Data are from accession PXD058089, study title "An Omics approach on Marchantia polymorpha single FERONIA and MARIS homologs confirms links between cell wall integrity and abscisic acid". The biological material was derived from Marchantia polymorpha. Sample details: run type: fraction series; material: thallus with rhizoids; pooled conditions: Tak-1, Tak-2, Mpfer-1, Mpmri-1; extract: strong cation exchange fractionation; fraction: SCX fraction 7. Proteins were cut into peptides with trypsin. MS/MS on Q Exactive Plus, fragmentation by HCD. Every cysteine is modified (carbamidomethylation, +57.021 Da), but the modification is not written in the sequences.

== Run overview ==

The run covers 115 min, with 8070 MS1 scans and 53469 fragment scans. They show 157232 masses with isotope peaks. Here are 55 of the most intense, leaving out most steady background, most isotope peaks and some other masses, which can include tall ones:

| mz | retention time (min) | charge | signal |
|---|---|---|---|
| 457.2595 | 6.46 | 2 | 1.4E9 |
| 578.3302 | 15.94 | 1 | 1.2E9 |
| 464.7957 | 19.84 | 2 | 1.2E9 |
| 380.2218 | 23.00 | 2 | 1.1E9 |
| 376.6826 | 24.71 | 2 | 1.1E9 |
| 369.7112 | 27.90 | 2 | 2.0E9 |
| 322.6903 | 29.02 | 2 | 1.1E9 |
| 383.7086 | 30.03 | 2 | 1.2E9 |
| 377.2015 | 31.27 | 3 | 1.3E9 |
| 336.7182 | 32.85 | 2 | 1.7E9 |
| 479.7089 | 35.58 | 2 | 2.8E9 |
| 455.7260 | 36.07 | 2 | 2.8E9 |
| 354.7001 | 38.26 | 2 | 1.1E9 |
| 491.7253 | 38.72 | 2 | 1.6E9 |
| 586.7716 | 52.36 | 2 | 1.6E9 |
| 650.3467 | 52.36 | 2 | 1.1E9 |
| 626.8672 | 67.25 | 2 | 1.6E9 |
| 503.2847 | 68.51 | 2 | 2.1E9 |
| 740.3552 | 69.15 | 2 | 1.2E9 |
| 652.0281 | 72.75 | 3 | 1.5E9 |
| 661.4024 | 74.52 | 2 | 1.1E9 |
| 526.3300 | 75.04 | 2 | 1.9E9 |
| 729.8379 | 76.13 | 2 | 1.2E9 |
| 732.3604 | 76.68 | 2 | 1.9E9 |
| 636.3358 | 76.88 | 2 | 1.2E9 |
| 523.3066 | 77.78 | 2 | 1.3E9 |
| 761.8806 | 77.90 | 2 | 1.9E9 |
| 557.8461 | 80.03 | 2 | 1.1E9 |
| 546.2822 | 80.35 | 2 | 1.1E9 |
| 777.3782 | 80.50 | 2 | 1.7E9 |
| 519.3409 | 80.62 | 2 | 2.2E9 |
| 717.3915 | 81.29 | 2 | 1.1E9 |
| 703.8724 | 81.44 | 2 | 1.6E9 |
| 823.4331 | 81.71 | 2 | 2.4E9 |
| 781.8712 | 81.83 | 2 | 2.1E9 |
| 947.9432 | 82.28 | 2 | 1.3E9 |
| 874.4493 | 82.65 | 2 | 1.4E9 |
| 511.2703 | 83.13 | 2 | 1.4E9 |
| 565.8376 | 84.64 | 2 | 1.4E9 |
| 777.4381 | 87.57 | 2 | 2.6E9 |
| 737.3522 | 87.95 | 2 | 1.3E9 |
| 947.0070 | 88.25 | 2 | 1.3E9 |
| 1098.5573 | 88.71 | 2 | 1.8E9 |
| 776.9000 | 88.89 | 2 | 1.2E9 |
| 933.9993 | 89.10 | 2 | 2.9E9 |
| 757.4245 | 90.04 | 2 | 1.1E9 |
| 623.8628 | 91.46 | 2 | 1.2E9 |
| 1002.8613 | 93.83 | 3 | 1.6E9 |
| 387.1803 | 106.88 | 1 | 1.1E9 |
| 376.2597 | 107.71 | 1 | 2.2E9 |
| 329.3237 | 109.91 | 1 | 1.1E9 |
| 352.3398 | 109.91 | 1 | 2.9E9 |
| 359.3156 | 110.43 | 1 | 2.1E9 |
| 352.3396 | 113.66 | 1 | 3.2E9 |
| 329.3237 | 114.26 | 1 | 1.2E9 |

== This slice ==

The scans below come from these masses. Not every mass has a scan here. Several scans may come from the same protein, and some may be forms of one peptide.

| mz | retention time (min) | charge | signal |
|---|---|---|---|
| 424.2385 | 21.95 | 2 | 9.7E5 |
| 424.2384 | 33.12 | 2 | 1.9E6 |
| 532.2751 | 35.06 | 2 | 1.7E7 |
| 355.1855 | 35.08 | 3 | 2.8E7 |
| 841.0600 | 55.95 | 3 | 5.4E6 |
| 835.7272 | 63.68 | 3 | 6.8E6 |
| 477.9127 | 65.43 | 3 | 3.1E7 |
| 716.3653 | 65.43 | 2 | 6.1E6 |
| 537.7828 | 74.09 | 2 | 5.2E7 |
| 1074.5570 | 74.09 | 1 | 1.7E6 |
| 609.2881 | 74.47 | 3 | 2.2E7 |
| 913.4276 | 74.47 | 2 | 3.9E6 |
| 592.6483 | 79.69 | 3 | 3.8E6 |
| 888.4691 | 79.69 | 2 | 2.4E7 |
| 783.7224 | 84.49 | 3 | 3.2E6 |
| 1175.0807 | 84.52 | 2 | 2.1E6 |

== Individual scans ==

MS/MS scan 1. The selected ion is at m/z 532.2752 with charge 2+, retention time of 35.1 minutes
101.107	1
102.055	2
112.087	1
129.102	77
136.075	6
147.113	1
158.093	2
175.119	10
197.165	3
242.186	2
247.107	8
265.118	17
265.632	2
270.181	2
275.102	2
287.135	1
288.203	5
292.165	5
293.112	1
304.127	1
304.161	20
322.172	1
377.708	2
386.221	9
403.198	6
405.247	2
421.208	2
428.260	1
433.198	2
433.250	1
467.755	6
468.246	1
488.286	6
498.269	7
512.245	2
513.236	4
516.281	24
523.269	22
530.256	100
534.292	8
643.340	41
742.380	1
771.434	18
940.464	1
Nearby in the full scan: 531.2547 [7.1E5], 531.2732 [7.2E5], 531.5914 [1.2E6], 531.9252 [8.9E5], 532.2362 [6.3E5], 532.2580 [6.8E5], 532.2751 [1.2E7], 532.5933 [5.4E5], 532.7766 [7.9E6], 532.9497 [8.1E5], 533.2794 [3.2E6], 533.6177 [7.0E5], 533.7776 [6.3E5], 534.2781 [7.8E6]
Candidate sequences:
- EYKLPEER, confident, 99%
Identified fragments: 101.107 (imm K), 102.055 (a1), 112.087 (imm R-17), 136.075 (imm Y), 158.093 (y1-17), 175.119 (y1), 242.186 (KL internal), 265.118 (a2), 265.632 (y4^2), 275.102 (b2-18), 287.135 (y2-17), 292.165 (YK internal), 293.112 (b2), 304.161 (y2), 322.172 (y5^2), 377.708 (y6-17^2), 386.221 (y6^2), 403.198 (b3-18), 405.247 (YKL internal), 421.208 (b3), 467.755 (y7^2), 512.245 (y4-18), 516.281 (b4-18), 523.269 (parent-18^2), 530.256 (y4), 534.292 (b4), 643.340 (y5), 742.380 (b6-18), 771.434 (y6)

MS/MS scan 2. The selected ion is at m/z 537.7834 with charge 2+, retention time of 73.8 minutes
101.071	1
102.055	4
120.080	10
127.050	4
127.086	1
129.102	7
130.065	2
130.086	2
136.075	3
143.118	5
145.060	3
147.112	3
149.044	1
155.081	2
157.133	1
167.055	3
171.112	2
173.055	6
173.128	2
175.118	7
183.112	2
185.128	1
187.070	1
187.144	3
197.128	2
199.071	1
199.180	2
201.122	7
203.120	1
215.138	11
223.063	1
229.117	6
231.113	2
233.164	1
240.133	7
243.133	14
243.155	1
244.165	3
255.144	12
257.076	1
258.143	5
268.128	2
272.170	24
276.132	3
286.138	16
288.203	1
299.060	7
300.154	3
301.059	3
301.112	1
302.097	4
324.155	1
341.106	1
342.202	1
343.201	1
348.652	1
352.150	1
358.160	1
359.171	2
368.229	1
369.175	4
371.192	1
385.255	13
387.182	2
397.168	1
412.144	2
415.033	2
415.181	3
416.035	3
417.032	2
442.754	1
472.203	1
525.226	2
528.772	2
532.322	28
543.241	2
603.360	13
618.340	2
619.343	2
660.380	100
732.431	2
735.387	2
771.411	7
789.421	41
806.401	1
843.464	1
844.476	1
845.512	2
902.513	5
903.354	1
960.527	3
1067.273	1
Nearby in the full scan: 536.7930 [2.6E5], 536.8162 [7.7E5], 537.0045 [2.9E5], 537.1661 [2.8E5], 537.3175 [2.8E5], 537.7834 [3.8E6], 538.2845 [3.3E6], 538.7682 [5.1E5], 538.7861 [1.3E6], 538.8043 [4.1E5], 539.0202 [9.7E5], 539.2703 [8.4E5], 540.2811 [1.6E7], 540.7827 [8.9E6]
Candidate sequences:
- GDLEGAFLPR, confident, 99%
Identified fragments: 102.055 (imm E), 120.080 (imm F), 145.060 (a2), 173.055 (b2), 175.118 (y1), 187.070 (EG internal), 201.122 (DL-28 internal), 215.138 (LE-28 internal), 229.117 (DL internal), 243.133 (LE internal), 255.144 (y2-17), 258.143 (a3), 268.128 (b3-18), 272.170 (y2), 276.132 (GAF internal), 286.138 (b3), 300.154 (LEG internal), 358.160 (DLE internal), 368.229 (y3-17), 371.192 (LEGA internal), 385.255 (y3), 397.168 (b4-18), 415.181 (b4), 442.754 (y8-18^2), 472.203 (b5), 525.226 (b6-18), 528.772 (parent-18^2), 532.322 (y4), 543.241 (b6), 603.360 (y5), 660.380 (y6), 771.411 (y7-18), 789.421 (y7), 902.513 (y8)

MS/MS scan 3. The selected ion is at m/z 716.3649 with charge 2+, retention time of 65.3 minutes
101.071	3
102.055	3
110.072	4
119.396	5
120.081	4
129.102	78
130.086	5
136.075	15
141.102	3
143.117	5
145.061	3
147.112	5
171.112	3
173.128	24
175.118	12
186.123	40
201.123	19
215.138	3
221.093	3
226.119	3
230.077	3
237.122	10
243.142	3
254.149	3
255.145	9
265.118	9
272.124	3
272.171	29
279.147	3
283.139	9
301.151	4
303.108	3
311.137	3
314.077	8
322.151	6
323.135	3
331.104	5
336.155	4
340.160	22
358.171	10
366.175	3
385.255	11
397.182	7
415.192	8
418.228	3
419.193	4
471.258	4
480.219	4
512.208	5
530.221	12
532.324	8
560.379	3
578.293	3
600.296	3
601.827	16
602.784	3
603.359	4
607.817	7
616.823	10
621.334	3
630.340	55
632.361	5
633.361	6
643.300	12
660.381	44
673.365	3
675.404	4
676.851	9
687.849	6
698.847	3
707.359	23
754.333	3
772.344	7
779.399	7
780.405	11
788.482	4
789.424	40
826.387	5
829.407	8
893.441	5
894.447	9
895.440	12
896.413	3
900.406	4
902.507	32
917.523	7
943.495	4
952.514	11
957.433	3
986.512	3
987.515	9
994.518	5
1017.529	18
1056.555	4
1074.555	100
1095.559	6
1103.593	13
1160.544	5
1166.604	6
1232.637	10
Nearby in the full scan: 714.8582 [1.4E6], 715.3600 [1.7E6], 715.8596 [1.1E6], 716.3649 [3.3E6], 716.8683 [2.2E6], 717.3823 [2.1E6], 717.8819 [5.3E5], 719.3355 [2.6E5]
Relative to scan 2, the neutral mass is about 357.16 Da heavier. The peaks in common include scan 2's y1, y2, y3, y4, y5, y6, y7 and y8. Moved by the same mass: scan 2's b2 to 530.221 (b6 here), b3 to 643.300 (b7 here), b4 to 772.344 (b8 here), b6 to 900.406 (b10 here).
Candidate sequences:
- GDGKGDLEGAFLPR, confident, 99%
Identified fragments: 102.055 (imm E), 120.081 (imm F), 145.061 (a2), 175.118 (y1), 186.123 (GK internal), 230.077 (b3), 255.145 (y2-17), 272.171 (y2), 301.151 (DGK internal), 322.151 (b7^2), 340.160 (b4-18), 358.171 (b4), 385.255 (y3), 397.182 (b5-18), 415.192 (b5), 512.208 (b6-18), 530.221 (b6), 532.324 (y4), 601.827 (y11^2), 603.359 (y5), 621.334 (y12-18^2), 630.340 (y12^2), 643.300 (b7), 660.381 (y6), 687.849 (y13^2), 707.359 (parent-18^2), 754.333 (b8-18), 772.344 (b8), 789.424 (y7), 900.406 (b10), 902.507 (y8), 1017.529 (y9), 1056.555 (y10-18), 1074.555 (y10), 1160.544 (b12)

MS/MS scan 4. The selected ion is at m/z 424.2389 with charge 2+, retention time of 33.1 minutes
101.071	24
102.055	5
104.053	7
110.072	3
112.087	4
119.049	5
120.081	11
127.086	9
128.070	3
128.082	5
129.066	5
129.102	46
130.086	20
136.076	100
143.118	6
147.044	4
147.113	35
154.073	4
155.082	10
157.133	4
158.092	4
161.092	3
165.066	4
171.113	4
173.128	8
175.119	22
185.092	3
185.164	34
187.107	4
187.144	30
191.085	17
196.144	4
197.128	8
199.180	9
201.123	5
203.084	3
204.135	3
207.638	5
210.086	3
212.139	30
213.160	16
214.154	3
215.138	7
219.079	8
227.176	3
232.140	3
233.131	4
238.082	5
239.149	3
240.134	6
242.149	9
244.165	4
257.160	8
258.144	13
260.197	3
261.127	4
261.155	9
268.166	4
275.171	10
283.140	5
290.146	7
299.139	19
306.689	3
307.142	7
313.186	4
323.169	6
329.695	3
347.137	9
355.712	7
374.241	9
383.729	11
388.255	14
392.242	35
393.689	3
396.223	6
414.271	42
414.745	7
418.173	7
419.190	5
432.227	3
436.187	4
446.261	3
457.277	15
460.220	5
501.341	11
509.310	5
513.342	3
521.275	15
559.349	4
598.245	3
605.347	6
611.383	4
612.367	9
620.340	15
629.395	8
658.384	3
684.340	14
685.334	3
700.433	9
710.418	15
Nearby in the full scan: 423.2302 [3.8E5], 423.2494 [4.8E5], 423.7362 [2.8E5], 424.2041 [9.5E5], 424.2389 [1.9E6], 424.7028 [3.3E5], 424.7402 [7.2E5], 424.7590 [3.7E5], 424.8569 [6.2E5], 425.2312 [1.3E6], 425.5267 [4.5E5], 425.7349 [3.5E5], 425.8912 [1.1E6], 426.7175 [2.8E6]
Candidate sequences:
- M[+15.9949]AQILQK, confident, 99%
Identified fragments: 101.071 (imm Q), 104.053 (imm M), 129.102 (y1-18), 130.086 (y1-17), 147.113 (y1), 155.082 (b2-64), 191.085 (a2), 219.079 (b2), 257.160 (y2-18), 258.144 (y2-17), 275.171 (y2), 283.140 (b3-64), 306.689 (y5-17^2), 347.137 (b3), 388.255 (y3), 396.223 (b4-64), 432.227 (a4), 460.220 (b4), 501.341 (y4), 509.310 (b5-64), 612.367 (y5-17), 629.395 (y5), 684.340 (b6-17), 700.433 (y6)

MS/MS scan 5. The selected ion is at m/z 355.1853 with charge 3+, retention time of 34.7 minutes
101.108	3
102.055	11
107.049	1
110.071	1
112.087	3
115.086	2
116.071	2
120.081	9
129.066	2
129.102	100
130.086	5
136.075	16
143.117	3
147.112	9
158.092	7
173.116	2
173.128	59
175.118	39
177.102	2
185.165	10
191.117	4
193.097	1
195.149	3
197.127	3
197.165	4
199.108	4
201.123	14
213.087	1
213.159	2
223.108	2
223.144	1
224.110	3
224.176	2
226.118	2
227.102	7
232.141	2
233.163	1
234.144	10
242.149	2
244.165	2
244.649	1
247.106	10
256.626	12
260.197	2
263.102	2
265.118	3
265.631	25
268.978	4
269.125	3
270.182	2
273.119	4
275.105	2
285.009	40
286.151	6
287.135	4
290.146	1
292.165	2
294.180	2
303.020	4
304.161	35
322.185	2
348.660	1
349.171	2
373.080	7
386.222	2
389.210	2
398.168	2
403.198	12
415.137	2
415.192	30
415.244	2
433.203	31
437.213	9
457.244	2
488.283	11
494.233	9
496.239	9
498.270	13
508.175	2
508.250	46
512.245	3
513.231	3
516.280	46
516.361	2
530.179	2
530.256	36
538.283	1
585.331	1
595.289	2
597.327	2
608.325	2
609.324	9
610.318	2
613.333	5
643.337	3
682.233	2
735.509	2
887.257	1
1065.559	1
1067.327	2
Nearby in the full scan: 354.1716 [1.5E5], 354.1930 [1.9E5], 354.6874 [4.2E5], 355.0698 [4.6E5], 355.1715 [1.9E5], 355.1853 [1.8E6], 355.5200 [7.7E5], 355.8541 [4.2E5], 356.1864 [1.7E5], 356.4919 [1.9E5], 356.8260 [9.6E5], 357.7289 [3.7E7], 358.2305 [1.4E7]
Same neutral mass as scan 1, at another charge and at about the same time. Shared peaks include scan 1's y1, y2, y4, y4^2, y5 and y6^2.
Candidate sequences:
- EYKLPEER, confident, 99%
Identified fragments: 101.108 (imm K), 102.055 (a1), 112.087 (imm R-17), 136.075 (imm Y), 158.092 (y1-17), 175.118 (y1), 256.626 (y4-18^2), 265.118 (a2), 265.631 (y4^2), 275.105 (b2-18), 286.151 (y2-18), 287.135 (y2-17), 304.161 (y2), 386.222 (y6^2), 403.198 (b3-18), 415.192 (y3-18), 433.203 (y3), 512.245 (y4-18), 513.231 (y4-17), 516.280 (b4-18), 530.256 (y4), 613.333 (b5-18), 643.337 (y5)

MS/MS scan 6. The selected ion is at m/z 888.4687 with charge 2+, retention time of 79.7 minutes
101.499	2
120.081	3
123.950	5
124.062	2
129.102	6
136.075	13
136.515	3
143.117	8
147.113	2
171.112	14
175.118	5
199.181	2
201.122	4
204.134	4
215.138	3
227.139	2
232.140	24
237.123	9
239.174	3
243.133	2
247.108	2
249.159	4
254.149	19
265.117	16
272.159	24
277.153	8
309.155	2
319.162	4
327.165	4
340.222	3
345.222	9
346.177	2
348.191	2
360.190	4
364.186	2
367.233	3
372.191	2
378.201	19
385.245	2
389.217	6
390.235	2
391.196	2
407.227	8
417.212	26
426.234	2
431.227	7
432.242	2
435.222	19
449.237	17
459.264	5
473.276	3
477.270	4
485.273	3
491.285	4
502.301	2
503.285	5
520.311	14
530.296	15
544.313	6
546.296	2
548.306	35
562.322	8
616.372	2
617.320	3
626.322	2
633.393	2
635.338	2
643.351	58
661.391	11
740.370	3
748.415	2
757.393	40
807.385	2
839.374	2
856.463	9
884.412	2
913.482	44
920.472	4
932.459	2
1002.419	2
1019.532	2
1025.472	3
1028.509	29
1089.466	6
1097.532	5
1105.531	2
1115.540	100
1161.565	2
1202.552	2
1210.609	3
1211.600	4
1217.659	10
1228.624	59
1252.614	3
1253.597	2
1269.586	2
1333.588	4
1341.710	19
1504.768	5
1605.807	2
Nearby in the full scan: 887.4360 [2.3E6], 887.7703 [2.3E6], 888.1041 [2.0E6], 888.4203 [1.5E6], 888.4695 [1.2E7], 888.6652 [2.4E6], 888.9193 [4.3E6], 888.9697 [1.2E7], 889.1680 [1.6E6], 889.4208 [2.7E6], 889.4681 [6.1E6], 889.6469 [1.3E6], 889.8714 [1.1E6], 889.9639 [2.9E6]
Candidate sequences:
- AVTYLISDGVNPSNIGR, confident, 99%
Identified fragments: 136.075 (imm Y), 143.117 (a2), 171.112 (b2), 175.118 (y1), 201.122 (VT internal), 232.140 (y2), 237.123 (TY-28 internal), 247.108 (TY-18 internal), 249.159 (YL-28 internal), 254.149 (b3-18), 265.117 (TY internal), 272.159 (b3), 277.153 (YL internal), 345.222 (y3), 346.177 (VTY-18 internal), 360.190 (TYL-18 internal), 364.186 (VTY internal), 378.201 (TYL internal), 390.235 (YLI internal), 407.227 (a4), 417.212 (b4-18), 435.222 (b4), 459.264 (y4), 477.270 (VTYL internal), 491.285 (TYLI internal), 520.311 (a5), 530.296 (b5-18), 546.296 (y5), 548.306 (b5), 626.322 (y6-17), 633.393 (a6), 643.351 (y6), 661.391 (b6), 740.370 (y7-17), 748.415 (b7), 757.393 (y7), 856.463 (y8), 913.482 (y9), 920.472 (b9), 1019.532 (b10), 1028.509 (y10), 1097.532 (y11-18), 1115.540 (y11), 1210.609 (y12-18), 1211.600 (y12-17), 1228.624 (y12), 1341.710 (y13), 1504.768 (y14), 1605.807 (y15)

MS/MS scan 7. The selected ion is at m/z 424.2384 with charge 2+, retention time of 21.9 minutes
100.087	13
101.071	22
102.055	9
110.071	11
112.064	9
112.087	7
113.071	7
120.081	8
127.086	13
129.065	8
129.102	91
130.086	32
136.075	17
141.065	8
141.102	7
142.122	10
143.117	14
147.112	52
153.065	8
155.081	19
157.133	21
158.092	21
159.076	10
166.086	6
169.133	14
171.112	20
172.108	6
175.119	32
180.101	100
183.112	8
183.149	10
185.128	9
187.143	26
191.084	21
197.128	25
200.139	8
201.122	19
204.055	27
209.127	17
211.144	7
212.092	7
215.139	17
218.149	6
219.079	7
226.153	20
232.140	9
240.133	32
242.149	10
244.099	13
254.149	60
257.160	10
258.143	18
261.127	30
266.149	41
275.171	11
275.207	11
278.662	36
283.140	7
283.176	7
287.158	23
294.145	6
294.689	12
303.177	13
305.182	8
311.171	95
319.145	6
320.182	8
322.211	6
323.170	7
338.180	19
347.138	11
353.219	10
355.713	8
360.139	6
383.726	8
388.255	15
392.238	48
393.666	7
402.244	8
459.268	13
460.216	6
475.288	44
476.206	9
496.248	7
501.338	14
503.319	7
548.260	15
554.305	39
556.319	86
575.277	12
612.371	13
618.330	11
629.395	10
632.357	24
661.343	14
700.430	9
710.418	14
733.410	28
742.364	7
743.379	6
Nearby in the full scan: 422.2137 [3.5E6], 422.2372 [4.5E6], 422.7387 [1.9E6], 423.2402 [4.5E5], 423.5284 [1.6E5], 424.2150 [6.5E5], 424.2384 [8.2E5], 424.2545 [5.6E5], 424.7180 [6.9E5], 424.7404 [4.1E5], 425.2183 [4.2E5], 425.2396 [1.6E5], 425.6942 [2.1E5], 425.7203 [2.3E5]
The same precursor as scan 4, but 11 min earlier. Shared peaks include that scan's b3, b4, y1, y2, y3, y4, y5 and y6.
Candidate sequences:
- M[+15.9949]AQILQK, fairly confident, 90%
Identified fragments: 101.071 (imm Q), 129.102 (y1-18), 130.086 (y1-17), 147.112 (y1), 155.081 (b2-64), 191.084 (a2), 219.079 (b2), 257.160 (y2-18), 258.143 (y2-17), 275.171 (y2), 283.140 (b3-64), 319.145 (a3), 347.138 (b3), 388.255 (y3), 392.238 (parent-64^2), 460.216 (b4), 501.338 (y4), 612.371 (y5-17), 629.395 (y5), 700.430 (y6)

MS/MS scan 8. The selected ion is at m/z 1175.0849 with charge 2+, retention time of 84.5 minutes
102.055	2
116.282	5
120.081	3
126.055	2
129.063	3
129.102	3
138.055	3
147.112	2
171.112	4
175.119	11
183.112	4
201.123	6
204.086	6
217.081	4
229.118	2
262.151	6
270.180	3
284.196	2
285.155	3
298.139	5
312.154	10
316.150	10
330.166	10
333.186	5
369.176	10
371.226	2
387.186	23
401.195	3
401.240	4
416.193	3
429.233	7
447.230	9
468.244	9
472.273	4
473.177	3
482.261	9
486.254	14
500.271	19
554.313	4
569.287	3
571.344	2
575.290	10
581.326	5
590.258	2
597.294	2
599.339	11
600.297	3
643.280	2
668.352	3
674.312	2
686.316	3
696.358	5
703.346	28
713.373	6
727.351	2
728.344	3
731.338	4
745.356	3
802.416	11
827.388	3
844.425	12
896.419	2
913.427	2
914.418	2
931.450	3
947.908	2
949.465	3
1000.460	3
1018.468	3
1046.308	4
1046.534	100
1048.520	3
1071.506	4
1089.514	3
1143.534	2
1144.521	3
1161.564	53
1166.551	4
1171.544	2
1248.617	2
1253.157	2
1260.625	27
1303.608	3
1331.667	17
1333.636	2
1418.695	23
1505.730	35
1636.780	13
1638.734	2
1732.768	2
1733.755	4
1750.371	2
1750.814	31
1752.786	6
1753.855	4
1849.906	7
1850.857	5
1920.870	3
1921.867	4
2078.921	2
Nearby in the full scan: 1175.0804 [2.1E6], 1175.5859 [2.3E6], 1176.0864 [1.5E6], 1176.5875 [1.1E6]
Candidate sequences:
- ISEVAVNMSSAVDPFVQQNASR, confident, 99%
Identified fragments: 102.055 (imm E), 120.081 (imm F), 171.112 (VA internal), 175.119 (y1), 183.112 (b2-18), 201.123 (b2), 217.081 (SE internal), 229.118 (EV internal), 262.151 (y2), 270.180 (VAV internal), 285.155 (AVN internal), 298.139 (SEV-18 internal), 312.154 (b3-18), 316.150 (SEV internal), 330.166 (b3), 333.186 (y3), 387.186 (SEVA internal), 401.240 (a4), 416.193 (AVNM internal), 429.233 (b4), 447.230 (y4), 472.273 (a5), 482.261 (b5-18), 500.271 (b5), 571.344 (a6), 575.290 (y5), 581.326 (b6-18), 599.339 (b6), 686.316 (y6-17), 696.358 (b7-17), 703.346 (y6), 713.373 (b7), 802.416 (y7), 827.388 (b8-17), 844.425 (b8), 914.418 (b9-17), 931.450 (b9), 1046.534 (y9), 1071.506 (b11-18), 1089.514 (b11), 1161.564 (y10), 1166.551 (parent-17^2), 1260.625 (y11), 1303.608 (b13), 1331.667 (y12), 1418.695 (y13), 1505.730 (y14), 1636.780 (y15), 1750.814 (y16)

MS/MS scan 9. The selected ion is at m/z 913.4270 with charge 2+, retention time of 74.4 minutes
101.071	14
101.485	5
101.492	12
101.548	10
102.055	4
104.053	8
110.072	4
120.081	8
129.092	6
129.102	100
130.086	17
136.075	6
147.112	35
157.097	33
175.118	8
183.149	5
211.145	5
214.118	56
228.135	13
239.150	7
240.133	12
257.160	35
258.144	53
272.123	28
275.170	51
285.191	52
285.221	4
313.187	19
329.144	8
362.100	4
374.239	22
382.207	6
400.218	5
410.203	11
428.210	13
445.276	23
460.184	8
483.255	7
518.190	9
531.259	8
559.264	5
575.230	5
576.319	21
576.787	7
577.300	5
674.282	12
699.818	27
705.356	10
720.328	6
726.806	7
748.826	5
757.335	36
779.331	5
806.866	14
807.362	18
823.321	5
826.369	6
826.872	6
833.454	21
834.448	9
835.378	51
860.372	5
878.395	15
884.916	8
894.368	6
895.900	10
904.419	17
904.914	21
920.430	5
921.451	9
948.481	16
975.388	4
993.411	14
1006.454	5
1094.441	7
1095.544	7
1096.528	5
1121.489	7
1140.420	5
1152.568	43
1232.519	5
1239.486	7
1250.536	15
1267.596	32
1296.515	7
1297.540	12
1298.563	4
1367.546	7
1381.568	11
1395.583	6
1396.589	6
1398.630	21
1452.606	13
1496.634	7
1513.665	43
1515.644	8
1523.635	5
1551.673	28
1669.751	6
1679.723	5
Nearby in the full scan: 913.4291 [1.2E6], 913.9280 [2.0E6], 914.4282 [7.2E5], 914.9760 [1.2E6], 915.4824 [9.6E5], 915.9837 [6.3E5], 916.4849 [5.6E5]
Candidate sequences:
- GVGVDMDGFDKEMAVQK, confident, 99%
Identified fragments: 101.071 (imm Q), 102.055 (imm E), 104.053 (imm M), 120.081 (imm F), 129.102 (a2), 130.086 (y1-17), 147.112 (y1), 157.097 (b2), 214.118 (b3), 228.135 (VQ internal), 257.160 (y2-18), 258.144 (y2-17), 272.123 (GVD internal), 275.170 (y2), 285.191 (a4), 313.187 (b4), 362.100 (DMD internal), 374.239 (y3), 400.218 (a5), 410.203 (b5-18), 428.210 (b5), 445.276 (y4), 576.319 (y5), 576.787 (y10^2), 674.282 (b7), 699.818 (y12^2), 705.356 (y6), 726.806 (b14^2), 748.826 (y13-17^2), 757.335 (y13^2), 806.866 (y14^2), 807.362 (y14^2 iso1), 826.369 (y15-18^2), 826.872 (y15-17^2), 833.454 (y7), 835.378 (y15^2), 884.916 (y16^2), 904.419 (parent-18^2), 904.914 (parent-17^2), 948.481 (y8), 975.388 (b10-18), 1095.544 (y9), 1121.489 (b11), 1152.568 (y10), 1232.519 (b12-18), 1250.536 (b12), 1267.596 (y11), 1381.568 (b13), 1398.630 (y12), 1452.606 (b14), 1496.634 (y13-17), 1513.665 (y13), 1551.673 (b15), 1669.751 (y15), 1679.723 (b16)

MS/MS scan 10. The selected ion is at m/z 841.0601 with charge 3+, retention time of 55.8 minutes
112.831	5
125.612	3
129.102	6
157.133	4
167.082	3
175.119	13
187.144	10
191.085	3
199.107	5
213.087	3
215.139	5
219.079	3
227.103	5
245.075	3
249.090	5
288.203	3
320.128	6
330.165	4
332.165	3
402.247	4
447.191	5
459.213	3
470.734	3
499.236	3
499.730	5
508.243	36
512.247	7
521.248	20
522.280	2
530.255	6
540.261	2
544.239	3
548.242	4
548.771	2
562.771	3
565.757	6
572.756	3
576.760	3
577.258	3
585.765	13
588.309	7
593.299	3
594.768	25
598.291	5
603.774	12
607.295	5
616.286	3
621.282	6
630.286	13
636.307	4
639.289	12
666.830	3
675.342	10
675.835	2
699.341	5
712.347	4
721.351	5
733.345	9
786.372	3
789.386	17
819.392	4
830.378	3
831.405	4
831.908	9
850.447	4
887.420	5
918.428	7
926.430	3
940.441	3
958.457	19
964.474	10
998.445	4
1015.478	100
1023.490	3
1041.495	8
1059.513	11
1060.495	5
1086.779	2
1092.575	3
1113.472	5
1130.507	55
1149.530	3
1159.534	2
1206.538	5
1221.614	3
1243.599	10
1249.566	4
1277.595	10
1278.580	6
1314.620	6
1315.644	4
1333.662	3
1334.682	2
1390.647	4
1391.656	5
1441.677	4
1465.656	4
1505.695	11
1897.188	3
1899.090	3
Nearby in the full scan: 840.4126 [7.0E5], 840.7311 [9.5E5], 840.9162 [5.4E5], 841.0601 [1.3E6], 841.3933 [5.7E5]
Candidate sequences:
- ENLRGESTATM[+15.9949]AIDPENSGENIR as its M+1 isotope, confident, 99%
Identified fragments: 175.119 (y1), 191.085 (M[+15.9949]A-28 internal), 199.107 (PE-28 internal), 213.087 (DP internal), 219.079 (M[+15.9949]A internal), 227.103 (PE internal), 249.090 (TM[+15.9949] internal), 288.203 (y2), 320.128 (ATM[+15.9949] internal), 332.165 (M[+15.9949]AI internal), 402.247 (y3), 447.191 (M[+15.9949]AID internal), 499.236 (y9-18^2), 499.730 (y9-17^2), 508.243 (y9^2), 521.248 (b10-18^2), 530.255 (b10^2), 565.757 (y10^2), 588.309 (y5), 594.768 (b11-18^2), 603.774 (b11^2), 630.286 (b12-18^2), 639.289 (b12^2), 675.342 (y6), 699.341 (b6), 786.372 (b7), 789.386 (y7), 819.392 (parent-64^3), 887.420 (b8), 918.428 (y8), 940.441 (b9-18), 958.457 (b9), 998.445 (y9-17), 1015.478 (y9), 1041.495 (b10-18), 1059.513 (b10), 1113.472 (y10-17), 1130.507 (y10), 1206.538 (b11), 1243.599 (y11), 1314.620 (y12), 1505.695 (b14)

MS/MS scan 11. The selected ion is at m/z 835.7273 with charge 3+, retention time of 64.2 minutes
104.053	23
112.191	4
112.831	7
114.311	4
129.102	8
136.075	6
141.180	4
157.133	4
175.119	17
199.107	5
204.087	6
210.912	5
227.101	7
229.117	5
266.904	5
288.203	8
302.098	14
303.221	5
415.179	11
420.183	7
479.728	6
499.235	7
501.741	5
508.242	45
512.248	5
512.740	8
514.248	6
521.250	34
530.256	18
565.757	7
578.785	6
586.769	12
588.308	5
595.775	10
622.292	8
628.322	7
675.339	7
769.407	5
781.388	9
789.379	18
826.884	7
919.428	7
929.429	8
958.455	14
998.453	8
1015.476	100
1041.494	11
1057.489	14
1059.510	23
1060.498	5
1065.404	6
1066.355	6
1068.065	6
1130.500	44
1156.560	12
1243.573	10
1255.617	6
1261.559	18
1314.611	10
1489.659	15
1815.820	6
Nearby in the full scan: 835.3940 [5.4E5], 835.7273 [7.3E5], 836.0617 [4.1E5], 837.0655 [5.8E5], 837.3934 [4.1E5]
Candidate sequences:
- ENLRGESTATMAIDPENSGENIR as its M+1 isotope, confident, 99%
Identified fragments: 104.053 (imm M), 175.119 (y1), 199.107 (PE-28 internal), 227.101 (PE internal), 229.117 (ID internal), 288.203 (y2), 479.728 (b9^2), 499.235 (y9-18^2), 508.242 (y9^2), 521.250 (b10-18^2), 530.256 (b10^2), 565.757 (y10^2), 586.769 (b11-18^2), 588.308 (y5), 595.775 (b11^2), 622.292 (y11^2), 675.339 (y6), 789.379 (y7), 958.455 (b9), 998.453 (y9-17), 1015.476 (y9), 1041.494 (b10-18), 1059.510 (b10), 1130.500 (y10), 1243.573 (y11), 1314.611 (y12)

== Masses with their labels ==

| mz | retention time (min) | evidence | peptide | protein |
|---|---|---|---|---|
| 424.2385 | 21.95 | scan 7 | M[+15.9949]AQILQK | Probable alanine--tRNA ligase, chloroplastic (A0A176WPA5) |
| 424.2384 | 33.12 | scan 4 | M[+15.9949]AQILQK | Probable alanine--tRNA ligase, chloroplastic (A0A176WPA5) |
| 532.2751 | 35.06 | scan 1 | EYKLPEER | Probable alanine--tRNA ligase, chloroplastic (A0A176WPA5) |
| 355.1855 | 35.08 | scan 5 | EYKLPEER | Probable alanine--tRNA ligase, chloroplastic (A0A176WPA5) |
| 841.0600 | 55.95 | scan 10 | ENLRGESTATM[+15.9949]AIDPENSGENIR as its M+1 isotope | Probable alanine--tRNA ligase, chloroplastic (A0A176WPA5) |
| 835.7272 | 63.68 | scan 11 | ENLRGESTATMAIDPENSGENIR as its M+1 isotope | Probable alanine--tRNA ligase, chloroplastic (A0A176WPA5) |
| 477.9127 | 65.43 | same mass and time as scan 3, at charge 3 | GDGKGDLEGAFLPR | Probable alanine--tRNA ligase, chloroplastic (A0A176WPA5) |
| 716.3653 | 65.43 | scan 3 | GDGKGDLEGAFLPR | Probable alanine--tRNA ligase, chloroplastic (A0A176WPA5) |
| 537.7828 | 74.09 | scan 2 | GDLEGAFLPR | Probable alanine--tRNA ligase, chloroplastic (A0A176WPA5) |
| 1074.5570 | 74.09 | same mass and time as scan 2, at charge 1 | GDLEGAFLPR | Probable alanine--tRNA ligase, chloroplastic (A0A176WPA5) |
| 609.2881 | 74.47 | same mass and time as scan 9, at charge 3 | GVGVDMDGFDKEMAVQK | Probable alanine--tRNA ligase, chloroplastic (A0A176WPA5) |
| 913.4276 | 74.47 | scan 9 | GVGVDMDGFDKEMAVQK | Probable alanine--tRNA ligase, chloroplastic (A0A176WPA5) |
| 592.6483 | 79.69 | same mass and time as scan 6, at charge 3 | AVTYLISDGVNPSNIGR | Probable alanine--tRNA ligase, chloroplastic (A0A176WPA5) |
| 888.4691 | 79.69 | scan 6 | AVTYLISDGVNPSNIGR | Probable alanine--tRNA ligase, chloroplastic (A0A176WPA5) |
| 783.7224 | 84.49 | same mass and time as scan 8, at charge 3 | ISEVAVNMSSAVDPFVQQNASR | Probable alanine--tRNA ligase, chloroplastic (A0A176WPA5) |
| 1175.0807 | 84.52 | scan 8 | ISEVAVNMSSAVDPFVQQNASR | Probable alanine--tRNA ligase, chloroplastic (A0A176WPA5) |

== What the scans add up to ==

- Scans 1, 2, 3, 4, 5, 6, 7, 8, 9, 10 and 11: 8 peptides of Probable alanine--tRNA ligase, chloroplastic (AXG93_1864s1150, A0A176WPA5). These scans cover residues 70-92, 196-203, 311-317, 362-378, 400-435 and 506-522 of its 984 residues.